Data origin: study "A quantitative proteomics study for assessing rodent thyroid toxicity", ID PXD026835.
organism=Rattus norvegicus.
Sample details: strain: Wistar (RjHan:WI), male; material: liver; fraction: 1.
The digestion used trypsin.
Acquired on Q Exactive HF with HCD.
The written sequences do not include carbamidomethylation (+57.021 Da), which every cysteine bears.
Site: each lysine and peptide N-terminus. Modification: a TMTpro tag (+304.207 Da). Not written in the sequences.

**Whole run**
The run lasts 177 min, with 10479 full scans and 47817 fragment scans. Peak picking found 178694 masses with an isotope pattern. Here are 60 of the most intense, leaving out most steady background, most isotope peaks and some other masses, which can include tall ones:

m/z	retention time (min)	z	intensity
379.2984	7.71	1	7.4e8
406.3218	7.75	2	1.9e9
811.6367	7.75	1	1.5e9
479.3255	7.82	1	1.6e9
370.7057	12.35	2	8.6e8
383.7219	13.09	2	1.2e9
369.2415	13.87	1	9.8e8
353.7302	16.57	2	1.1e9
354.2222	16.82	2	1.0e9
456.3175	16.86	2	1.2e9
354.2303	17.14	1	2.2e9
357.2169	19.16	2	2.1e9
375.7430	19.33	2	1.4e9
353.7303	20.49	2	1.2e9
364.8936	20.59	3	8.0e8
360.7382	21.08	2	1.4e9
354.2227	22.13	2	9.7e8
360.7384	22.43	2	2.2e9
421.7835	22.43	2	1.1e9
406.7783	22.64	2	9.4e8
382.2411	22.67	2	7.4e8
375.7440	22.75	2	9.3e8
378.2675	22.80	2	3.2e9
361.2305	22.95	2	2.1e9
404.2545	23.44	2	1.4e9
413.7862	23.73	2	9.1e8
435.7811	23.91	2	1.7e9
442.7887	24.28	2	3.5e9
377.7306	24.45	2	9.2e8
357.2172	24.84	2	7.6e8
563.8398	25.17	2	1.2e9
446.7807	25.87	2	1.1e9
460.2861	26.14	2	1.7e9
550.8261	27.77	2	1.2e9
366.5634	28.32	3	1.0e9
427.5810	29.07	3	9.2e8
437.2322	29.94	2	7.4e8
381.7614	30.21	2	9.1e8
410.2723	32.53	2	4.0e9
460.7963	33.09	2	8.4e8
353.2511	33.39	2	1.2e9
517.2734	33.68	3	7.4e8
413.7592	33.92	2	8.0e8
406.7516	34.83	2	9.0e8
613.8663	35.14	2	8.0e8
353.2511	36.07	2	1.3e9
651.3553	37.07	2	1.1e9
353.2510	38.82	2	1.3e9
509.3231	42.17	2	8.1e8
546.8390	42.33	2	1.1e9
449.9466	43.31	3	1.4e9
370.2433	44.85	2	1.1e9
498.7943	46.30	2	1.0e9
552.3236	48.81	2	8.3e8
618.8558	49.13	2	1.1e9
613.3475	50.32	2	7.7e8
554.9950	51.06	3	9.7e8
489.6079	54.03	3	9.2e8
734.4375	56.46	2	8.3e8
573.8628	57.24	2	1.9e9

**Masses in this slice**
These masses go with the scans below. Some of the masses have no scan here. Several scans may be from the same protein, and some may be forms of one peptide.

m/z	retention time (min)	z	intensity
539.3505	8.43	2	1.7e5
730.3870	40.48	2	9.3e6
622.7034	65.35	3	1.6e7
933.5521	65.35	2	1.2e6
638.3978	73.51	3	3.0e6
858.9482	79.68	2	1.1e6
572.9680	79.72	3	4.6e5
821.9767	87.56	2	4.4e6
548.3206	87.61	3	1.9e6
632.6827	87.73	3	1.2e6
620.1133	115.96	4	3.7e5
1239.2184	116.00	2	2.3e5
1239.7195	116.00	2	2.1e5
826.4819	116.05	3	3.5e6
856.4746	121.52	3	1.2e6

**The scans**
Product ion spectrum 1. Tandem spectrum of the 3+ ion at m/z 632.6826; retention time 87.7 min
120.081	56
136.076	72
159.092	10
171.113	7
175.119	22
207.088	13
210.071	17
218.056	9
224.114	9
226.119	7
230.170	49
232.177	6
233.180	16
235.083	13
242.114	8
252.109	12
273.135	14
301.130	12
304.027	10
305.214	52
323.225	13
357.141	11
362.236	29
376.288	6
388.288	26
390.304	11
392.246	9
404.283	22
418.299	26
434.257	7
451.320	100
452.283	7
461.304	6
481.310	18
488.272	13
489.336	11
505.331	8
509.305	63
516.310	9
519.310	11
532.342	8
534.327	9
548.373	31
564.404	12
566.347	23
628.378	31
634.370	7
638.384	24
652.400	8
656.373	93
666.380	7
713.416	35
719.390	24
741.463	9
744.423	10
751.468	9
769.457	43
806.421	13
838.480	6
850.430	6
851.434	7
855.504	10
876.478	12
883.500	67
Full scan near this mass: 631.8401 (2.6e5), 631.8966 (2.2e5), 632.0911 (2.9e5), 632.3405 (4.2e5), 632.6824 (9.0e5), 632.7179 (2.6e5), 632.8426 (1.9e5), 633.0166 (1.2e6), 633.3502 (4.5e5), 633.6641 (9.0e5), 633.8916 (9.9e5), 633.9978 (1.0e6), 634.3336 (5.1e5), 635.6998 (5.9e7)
Possible peptides: {"GFFLNHYFDK": "secure, 99%"}
Protein: 15-oxoprostaglandin 13-reductase (Ptgr3, D4A264)
Explained peaks: 120.081: imm. F, 136.076: imm. Y, 224.114: internal-NH-CO, 252.109: internal-NH, 273.135: internal-HY-CO, 301.130: internal-HY, 305.214: cleaved tag, 362.236: b_1, 451.320: y_1, 481.310: a_2, 509.305: b_2, 566.347: y_2, 628.378: a_3, 656.373: b_3, 713.416: y_3, 741.463: a_4, 769.457: b_4, 855.504: a_5, 876.478: y_4, 883.500: b_5

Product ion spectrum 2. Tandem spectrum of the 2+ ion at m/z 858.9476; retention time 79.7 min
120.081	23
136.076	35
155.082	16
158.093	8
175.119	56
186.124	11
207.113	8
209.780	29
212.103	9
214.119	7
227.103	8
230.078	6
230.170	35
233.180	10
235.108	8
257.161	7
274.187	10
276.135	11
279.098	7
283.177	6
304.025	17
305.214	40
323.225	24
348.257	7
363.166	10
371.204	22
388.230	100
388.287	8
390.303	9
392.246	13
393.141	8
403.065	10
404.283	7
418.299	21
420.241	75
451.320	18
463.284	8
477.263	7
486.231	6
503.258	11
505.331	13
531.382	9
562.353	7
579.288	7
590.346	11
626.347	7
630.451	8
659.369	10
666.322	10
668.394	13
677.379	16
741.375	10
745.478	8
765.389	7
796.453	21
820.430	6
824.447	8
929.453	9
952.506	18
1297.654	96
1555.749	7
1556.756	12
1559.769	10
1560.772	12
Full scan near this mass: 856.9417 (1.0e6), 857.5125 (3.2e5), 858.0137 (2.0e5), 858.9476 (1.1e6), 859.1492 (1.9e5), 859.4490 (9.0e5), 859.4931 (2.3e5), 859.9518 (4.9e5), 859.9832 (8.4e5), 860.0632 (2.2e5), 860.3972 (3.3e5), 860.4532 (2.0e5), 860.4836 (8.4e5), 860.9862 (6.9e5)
Possible peptides: {"N(+0.98)GISFQVYDNVR": "secure, 99%"}
Protein: Hydroxyacid-oxoacid transhydrogenase, mitochondrial (Adhfe1, Q4QQW3)
Explained peaks: 120.081: imm. F, 136.076: imm. Y, 158.093: y_1-NH3, 175.119: y_1, 186.124: internal-NV-CO, 207.113: internal-SF-CO, 214.119: internal-NV, 230.078: internal-DN, 235.108: internal-SF, 257.161: y_2-NH3, 274.187: y_2, 276.135: internal-FQ, 279.098: internal-YD, 305.214: cleaved tag, 363.166: internal-SFQ, 371.204: y_3-NH3, 388.230: y_3, 392.246: a_1, 393.141: internal-YDN, 420.241: b_1, 477.263: b_2, 486.231: y_4-NH3, 503.258: y_4, 562.353: a_3, 590.346: b_3, 659.369: b_4-H2O, 666.322: y_5, 677.379: b_4, 765.389: y_6, 796.453: a_5, 824.447: b_5, 952.506: b_6, 1297.654: y_11

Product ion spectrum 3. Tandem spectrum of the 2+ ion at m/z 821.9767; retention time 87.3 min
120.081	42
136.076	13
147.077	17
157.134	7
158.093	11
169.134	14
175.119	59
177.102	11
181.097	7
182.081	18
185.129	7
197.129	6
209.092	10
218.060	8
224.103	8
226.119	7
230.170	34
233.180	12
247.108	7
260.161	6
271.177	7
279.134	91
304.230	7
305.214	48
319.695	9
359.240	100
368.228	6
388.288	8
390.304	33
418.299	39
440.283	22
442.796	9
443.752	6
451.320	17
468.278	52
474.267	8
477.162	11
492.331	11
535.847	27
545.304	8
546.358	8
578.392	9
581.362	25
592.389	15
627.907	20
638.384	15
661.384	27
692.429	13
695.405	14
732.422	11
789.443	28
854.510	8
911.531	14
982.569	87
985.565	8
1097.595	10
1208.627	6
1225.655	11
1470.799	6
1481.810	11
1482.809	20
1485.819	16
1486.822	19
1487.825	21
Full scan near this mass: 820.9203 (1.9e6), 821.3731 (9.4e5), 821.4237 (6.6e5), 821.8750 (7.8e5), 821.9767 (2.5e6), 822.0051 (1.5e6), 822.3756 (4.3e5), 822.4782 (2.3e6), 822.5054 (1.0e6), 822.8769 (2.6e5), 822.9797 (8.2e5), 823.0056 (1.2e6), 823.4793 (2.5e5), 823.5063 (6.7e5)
Possible peptides: {"IQDAGPVLADALR": "secure, 99%"}
Protein: Hydroxyacid-oxoacid transhydrogenase, mitochondrial (Adhfe1, Q4QQW3)
Explained peaks: 158.093: y_1-NH3, 175.119: y_1, 226.119: internal-AGP, 271.177: y_2-NH3, 305.214: cleaved tag, 359.240: y_3, 390.304: a_1, 418.299: b_1, 474.267: y_4, 545.304: y_5, 546.358: b_2, 661.384: b_3, 732.422: b_4, 789.443: b_5, 854.510: y_8, 911.531: y_9, 982.569: y_10, 985.565: b_7, 1097.595: y_11, 1208.627: y_12-NH3, 1225.655: y_12

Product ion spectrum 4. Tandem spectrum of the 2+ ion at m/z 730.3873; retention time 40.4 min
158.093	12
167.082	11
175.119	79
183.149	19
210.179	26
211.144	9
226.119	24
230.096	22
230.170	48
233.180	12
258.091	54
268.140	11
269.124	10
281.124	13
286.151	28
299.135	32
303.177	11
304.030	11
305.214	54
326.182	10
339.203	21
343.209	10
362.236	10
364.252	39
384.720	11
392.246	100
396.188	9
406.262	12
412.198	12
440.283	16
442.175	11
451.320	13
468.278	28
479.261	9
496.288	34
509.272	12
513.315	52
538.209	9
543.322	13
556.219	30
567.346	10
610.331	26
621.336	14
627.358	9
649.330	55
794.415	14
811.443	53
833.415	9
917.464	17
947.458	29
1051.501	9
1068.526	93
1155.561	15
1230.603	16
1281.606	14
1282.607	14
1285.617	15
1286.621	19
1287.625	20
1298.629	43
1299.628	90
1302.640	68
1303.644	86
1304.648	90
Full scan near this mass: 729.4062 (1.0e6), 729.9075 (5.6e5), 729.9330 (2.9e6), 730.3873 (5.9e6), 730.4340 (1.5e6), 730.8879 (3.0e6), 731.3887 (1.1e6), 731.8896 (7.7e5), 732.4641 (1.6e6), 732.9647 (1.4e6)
Possible peptides: {"SPCPSNPIQR": "secure, 99%"}
Protein: Hydroxyacid-oxoacid transhydrogenase, mitochondrial (Adhfe1, Q4QQW3)
Explained peaks: 158.093: y_1-NH3, 175.119: y_1, 281.124: internal-PSN-H2O, 286.151: y_2-NH3, 299.135: internal-PSN, 303.177: y_2, 305.214: cleaved tag, 339.203: internal-PIQ, 364.252: a_1, 392.246: b_1, 396.188: internal-PSNP, 442.175: internal-PCPS, 496.288: y_4-NH3, 509.272: internal-PSNPI, 513.315: y_4, 556.219: internal-PCPSN, 610.331: y_5-NH3, 621.336: a_3, 627.358: y_5, 649.330: b_3, 794.415: y_7-NH3, 811.443: y_7, 833.415: b_5, 947.458: b_6, 1051.501: y_9-NH3, 1068.526: y_9

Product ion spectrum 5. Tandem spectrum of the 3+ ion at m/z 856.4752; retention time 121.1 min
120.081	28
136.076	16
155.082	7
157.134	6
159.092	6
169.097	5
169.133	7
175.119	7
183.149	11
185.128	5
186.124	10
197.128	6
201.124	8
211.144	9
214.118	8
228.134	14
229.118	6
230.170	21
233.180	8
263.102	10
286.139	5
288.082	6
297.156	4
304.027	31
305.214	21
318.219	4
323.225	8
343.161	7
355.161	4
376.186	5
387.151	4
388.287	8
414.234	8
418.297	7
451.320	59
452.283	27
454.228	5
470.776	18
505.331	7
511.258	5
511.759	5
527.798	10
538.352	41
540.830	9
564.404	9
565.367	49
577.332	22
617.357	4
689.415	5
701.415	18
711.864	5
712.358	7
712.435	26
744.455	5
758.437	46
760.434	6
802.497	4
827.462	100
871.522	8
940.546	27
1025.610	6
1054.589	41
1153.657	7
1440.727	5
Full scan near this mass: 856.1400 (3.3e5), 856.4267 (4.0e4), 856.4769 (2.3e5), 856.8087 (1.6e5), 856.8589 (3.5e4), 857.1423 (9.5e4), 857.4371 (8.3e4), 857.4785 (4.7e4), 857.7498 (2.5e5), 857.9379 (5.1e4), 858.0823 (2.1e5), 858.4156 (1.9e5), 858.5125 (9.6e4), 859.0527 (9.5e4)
Possible peptides: {"FLFDLNVDDGLAALGYSK as its M+1 isotope": "secure, 99%"}
Protein: Hydroxyacid-oxoacid transhydrogenase, mitochondrial (Adhfe1, Q4QQW3)
Explained peaks: 120.081: imm. F, 136.076: imm. Y, 157.134: internal-LA-CO, 185.128: internal-LA, 186.124: internal-NV-CO, 201.124: internal-DL-CO, 214.118: internal-NV, 228.134: internal-LN, 229.118: internal-DL, 263.102: internal-FD, 286.139: internal-DGL, 288.082: internal-DDG, 305.214: cleaved tag, 343.161: internal-DLN, 376.186: internal-LFD, 387.151: internal-VDDG, 451.320: y_1, 452.283: b_1, 538.352: y_2, 565.367: b_2, 701.415: y_3, 712.435: b_3, 758.437: y_4, 827.462: b_4, 871.522: y_5, 940.546: b_5, 1054.589: b_6, 1153.657: b_7, 1440.727: b_10

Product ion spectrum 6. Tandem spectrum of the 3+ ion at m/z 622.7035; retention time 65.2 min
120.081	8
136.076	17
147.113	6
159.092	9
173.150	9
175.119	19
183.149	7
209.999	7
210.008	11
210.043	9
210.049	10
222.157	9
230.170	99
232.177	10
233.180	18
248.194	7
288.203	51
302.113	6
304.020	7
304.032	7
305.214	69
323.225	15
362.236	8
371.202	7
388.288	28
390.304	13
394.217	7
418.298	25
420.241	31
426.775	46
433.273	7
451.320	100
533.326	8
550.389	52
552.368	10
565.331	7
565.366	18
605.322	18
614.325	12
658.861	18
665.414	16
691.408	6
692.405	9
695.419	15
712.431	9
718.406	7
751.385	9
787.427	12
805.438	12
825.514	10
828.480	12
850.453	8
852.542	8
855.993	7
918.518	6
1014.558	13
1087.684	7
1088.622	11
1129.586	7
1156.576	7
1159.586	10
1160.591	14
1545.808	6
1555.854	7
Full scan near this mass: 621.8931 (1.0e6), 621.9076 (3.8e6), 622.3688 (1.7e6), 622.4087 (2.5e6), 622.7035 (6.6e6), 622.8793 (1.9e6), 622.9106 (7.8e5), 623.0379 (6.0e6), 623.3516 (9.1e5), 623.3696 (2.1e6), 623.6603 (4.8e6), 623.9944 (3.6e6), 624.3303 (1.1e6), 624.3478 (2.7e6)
Possible peptides: {"KDWYDVK": "secure, 99%"}
Protein: Small ribosomal subunit protein eS1 (Rps3a, P49242)
Explained peaks: 136.076: imm. Y, 159.092: imm. W, 305.214: cleaved tag, 426.775: b_2^2, 451.320: y_1, 550.389: y_2, 658.861: b_5^2, 665.414: y_3, 828.480: y_4, 852.542: b_2, 1014.558: y_5, 1129.586: y_6
Looks chimeric with: GENLSLVVHGPGDIR, 3+, precursor 623.02. Ions: 175.119: y_1, 288.203: y_2, 605.322: b_3, 614.325: y_6, 718.406: b_4, 751.385: y_7, 805.438: b_5, 850.453: y_8, 918.518: b_6

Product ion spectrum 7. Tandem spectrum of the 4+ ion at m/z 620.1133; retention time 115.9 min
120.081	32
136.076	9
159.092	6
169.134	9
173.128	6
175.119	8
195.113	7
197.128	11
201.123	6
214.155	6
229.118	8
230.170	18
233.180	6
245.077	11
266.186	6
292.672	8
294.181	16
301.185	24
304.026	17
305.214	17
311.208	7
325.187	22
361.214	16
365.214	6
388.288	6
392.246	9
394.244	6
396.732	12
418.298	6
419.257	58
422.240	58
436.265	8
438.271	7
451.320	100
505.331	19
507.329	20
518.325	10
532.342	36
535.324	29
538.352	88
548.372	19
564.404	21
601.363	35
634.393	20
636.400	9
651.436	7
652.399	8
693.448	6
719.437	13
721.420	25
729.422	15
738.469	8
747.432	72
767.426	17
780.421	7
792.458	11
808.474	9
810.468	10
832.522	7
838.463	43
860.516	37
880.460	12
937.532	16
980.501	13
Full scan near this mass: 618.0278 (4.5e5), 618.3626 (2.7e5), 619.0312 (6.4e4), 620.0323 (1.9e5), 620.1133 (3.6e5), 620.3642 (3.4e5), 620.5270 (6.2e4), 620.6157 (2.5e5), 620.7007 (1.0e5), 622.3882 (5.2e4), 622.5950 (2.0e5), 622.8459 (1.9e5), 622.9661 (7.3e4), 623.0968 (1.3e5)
Possible peptides: {"NLSQLPPVQIVMDSLSK": "secure, 99%"}
Protein: Hydroxyacid-oxoacid transhydrogenase, mitochondrial (Adhfe1, Q4QQW3)
Explained peaks: 294.181: internal-PPV, 305.214: cleaved tag, 325.187: internal-PVQ, 419.257: b_1, 422.240: internal-PPVQ, 438.271: internal-PVQI, 451.320: y_1, 532.342: b_2, 535.324: internal-PPVQI, 538.352: y_2, 601.363: b_3-H2O, 634.393: internal-PPVQIV, 651.436: y_3, 719.437: a_4, 729.422: b_4-H2O, 738.469: y_4, 747.432: b_4, 832.522: a_5, 860.516: b_5

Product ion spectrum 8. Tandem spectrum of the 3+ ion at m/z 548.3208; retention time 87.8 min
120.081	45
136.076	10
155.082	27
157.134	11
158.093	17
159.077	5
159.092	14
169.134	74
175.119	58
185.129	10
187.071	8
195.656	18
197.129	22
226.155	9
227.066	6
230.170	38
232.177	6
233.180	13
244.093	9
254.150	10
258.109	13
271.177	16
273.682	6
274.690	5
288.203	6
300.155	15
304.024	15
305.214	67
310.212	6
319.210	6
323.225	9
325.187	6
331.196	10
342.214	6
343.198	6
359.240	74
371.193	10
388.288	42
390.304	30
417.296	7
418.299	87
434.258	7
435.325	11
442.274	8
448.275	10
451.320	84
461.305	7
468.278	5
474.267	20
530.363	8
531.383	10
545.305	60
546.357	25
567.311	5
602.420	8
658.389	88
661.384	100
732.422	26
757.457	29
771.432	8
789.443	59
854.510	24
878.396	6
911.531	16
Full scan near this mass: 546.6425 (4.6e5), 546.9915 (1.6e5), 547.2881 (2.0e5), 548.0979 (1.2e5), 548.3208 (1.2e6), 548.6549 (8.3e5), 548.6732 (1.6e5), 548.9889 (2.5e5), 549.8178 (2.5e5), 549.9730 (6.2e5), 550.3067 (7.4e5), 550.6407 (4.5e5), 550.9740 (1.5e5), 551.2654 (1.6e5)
The same neutral mass as scan 3, in a different charge state and at about the same time. Recurring here: that scan's b_4, b_5, y_1, y_3, y_4, y_5, y_8 and y_9.
Possible peptides: {"IQDAGPVLADALR": "secure, 99%"}
Protein: Hydroxyacid-oxoacid transhydrogenase, mitochondrial (Adhfe1, Q4QQW3)
Explained peaks: 155.082: internal-GP, 157.134: internal-LA-CO, 158.093: y_1-NH3, 159.077: internal-DA-CO, 169.134: internal-PV-CO, 175.119: y_1, 185.129: internal-LA, 187.071: internal-DA, 197.129: internal-PV, 244.093: internal-QD, 254.150: internal-GPV, 258.109: internal-ADA, 271.177: y_2-NH3, 288.203: y_2, 300.155: internal-LAD, 305.214: cleaved tag, 310.212: internal-PVL, 325.187: internal-AGPV, 342.214: y_3-NH3, 359.240: y_3, 371.193: internal-LADA, 390.304: a_1, 418.299: b_1, 474.267: y_4, 545.305: y_5, 546.357: b_2, 567.311: internal-PVLADA, 658.389: y_6, 661.384: b_3, 732.422: b_4, 757.457: y_7, 771.432: b_5-H2O, 789.443: b_5, 854.510: y_8, 911.531: y_9

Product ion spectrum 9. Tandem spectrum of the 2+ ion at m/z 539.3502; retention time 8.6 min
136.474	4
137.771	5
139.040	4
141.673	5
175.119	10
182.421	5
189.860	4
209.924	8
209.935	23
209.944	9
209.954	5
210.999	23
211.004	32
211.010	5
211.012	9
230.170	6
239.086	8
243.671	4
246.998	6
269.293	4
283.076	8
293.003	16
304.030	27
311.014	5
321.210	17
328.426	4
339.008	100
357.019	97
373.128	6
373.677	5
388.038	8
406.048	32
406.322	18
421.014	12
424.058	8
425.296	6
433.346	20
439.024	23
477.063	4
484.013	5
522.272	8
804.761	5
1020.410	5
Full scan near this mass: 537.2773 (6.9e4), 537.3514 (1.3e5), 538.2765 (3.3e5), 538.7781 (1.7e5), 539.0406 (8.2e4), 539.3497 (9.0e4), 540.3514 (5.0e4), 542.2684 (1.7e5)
Possible peptides: no peptide assigned

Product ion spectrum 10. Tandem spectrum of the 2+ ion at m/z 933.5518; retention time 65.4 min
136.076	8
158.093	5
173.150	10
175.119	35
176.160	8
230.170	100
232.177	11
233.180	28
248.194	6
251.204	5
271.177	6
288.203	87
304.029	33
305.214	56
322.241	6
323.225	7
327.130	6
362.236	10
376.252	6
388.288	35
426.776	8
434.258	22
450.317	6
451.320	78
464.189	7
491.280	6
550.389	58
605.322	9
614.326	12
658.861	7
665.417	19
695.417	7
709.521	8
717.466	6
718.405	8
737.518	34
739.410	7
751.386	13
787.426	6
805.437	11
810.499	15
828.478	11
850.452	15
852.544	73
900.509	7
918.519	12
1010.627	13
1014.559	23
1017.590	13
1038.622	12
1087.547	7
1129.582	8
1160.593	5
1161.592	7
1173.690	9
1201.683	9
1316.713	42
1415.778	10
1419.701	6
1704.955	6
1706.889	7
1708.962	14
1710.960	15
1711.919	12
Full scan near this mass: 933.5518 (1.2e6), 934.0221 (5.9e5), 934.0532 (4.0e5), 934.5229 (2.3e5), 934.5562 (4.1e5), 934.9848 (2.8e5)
Same neutral mass as scan 6, in a different charge state and at about the same time. Recurring here: scan 6's b_2, b_5^2, y_1, y_2, y_3, y_4, y_5 and y_6.
Possible peptides: {"KDWYDVK": "secure, 99%"}
Protein: Small ribosomal subunit protein eS1 (Rps3a, P49242)
Explained peaks: 136.076: imm. Y, 305.214: cleaved tag, 451.320: y_1, 550.389: y_2, 658.861: b_5^2, 665.417: y_3, 709.521: a_1, 737.518: b_1, 828.478: y_4, 852.544: b_2, 1010.627: a_3, 1014.559: y_5, 1038.622: b_3, 1129.582: y_6, 1173.690: a_4, 1201.683: b_4, 1316.713: b_5, 1415.778: b_6
Looks chimeric with: GENLSLVVHGPGDIR, 2+, precursor 934.02. Ions: 175.119: y_1, 288.203: y_2, 491.280: b_2, 605.322: b_3, 614.326: y_6, 718.405: b_4, 751.386: y_7, 805.437: b_5, 850.452: y_8, 918.519: b_6, 1017.590: b_7

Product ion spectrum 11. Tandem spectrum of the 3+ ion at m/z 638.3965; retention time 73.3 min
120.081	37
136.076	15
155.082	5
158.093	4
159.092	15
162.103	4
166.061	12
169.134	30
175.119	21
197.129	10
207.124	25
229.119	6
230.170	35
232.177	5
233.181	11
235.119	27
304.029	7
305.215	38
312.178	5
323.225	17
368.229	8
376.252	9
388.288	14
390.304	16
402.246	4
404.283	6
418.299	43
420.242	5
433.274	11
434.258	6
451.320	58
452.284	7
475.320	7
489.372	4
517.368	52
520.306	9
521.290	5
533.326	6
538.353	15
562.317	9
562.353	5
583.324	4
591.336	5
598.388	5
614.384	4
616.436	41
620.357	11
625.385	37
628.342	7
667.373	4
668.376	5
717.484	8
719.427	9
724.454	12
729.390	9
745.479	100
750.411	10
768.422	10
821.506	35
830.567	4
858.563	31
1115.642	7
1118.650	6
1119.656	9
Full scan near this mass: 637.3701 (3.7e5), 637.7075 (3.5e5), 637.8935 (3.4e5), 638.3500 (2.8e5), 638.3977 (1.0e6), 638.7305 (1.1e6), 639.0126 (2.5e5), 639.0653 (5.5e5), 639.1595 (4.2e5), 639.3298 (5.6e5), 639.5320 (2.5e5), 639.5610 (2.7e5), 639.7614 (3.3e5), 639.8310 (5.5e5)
Possible peptides: {"LVVELPHPVSSK": "secure, 99%"}
Protein: 15-oxoprostaglandin 13-reductase (Ptgr3, D4A264)
Explained peaks: 169.134: internal-PV-CO, 197.129: internal-PV, 207.124: internal-PH-CO, 229.119: internal-VE, 235.119: internal-PH, 305.215: cleaved tag, 390.304: a_1, 418.299: b_1, 451.320: y_1, 489.372: a_2, 517.368: b_2, 538.353: y_2, 616.436: b_3, 625.385: y_3, 717.484: a_4, 724.454: y_4, 745.479: b_4, 821.506: y_5, 830.567: a_5, 858.563: b_5

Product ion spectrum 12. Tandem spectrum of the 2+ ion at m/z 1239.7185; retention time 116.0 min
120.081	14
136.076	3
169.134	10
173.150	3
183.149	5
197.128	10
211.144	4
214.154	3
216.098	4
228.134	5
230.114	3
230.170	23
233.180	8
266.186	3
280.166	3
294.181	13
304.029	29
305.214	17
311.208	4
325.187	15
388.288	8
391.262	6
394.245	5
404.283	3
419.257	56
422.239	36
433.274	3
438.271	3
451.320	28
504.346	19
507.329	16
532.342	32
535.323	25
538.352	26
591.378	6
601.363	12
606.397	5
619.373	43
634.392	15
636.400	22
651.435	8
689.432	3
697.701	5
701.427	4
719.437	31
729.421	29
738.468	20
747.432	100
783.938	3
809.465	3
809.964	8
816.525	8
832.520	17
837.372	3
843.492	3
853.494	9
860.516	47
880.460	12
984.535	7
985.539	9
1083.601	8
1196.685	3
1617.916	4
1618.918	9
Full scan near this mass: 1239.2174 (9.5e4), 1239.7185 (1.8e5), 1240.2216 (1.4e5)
Possible peptides: {"NLSQLPPVQIVMDSLSK as its M+1 isotope": "secure, 99%"}
Protein: Hydroxyacid-oxoacid transhydrogenase, mitochondrial (Adhfe1, Q4QQW3)
Explained peaks: 169.134: internal-PV-CO, 183.149: internal-LP-CO, 197.128: internal-PV, 211.144: internal-LP, 216.098: internal-SQ, 228.134: internal-VQ, 294.181: internal-PPV, 305.214: cleaved tag, 325.187: internal-PVQ, 391.262: a_1, 419.257: b_1, 422.239: internal-PPVQ, 438.271: internal-PVQI, 451.320: y_1, 504.346: a_2, 532.342: b_2, 535.323: internal-PPVQI, 538.352: y_2, 591.378: a_3, 601.363: b_3-H2O, 619.373: b_3, 634.392: internal-PPVQIV, 651.435: y_3, 719.437: a_4, 729.421: b_4-H2O, 738.468: y_4, 747.432: b_4, 809.465: y_12^2, 809.964: y_12^2 13C, 832.520: a_5, 843.492: b_5-NH3, 853.494: y_5, 860.516: b_5, 984.535: y_6, 985.539: y_6 13C, 1083.601: y_7, 1196.685: y_8, 1617.916: y_12, 1618.918: y_12 13C

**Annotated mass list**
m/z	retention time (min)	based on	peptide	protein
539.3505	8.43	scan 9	not assigned	-
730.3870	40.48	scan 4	SPCPSNPIQR	Adhfe1
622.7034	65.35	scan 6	KDWYDVK	Rps3a
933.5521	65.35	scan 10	KDWYDVK	Rps3a
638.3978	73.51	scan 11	LVVELPHPVSSK	Ptgr3
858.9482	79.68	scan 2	N(+0.98)GISFQVYDNVR	Adhfe1
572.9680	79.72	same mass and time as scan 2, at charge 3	N(+0.98)GISFQVYDNVR	Adhfe1
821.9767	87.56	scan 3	IQDAGPVLADALR	Adhfe1
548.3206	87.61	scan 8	IQDAGPVLADALR	Adhfe1
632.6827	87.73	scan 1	GFFLNHYFDK	Ptgr3
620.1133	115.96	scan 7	NLSQLPPVQIVMDSLSK	Adhfe1
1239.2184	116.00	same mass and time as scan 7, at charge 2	NLSQLPPVQIVMDSLSK	Adhfe1
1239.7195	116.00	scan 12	NLSQLPPVQIVMDSLSK as its M+1 isotope	Adhfe1
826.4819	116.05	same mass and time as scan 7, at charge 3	NLSQLPPVQIVMDSLSK	Adhfe1
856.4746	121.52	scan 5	FLFDLNVDDGLAALGYSK as its M+1 isotope	Adhfe1

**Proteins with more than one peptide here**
- Scans 1 and 11: 2 peptides of 15-oxoprostaglandin 13-reductase (Ptgr3, D4A264). These scans cover residues 302-311 and 365-376 of its 377 residues.
- Scans 2, 3, 4, 5, 7, 8 and 12: 5 peptides of Hydroxyacid-oxoacid transhydrogenase, mitochondrial (Adhfe1, Q4QQW3). These scans cover residues 83-111, 260-269, 396-408 and 410-427 of its 467 residues.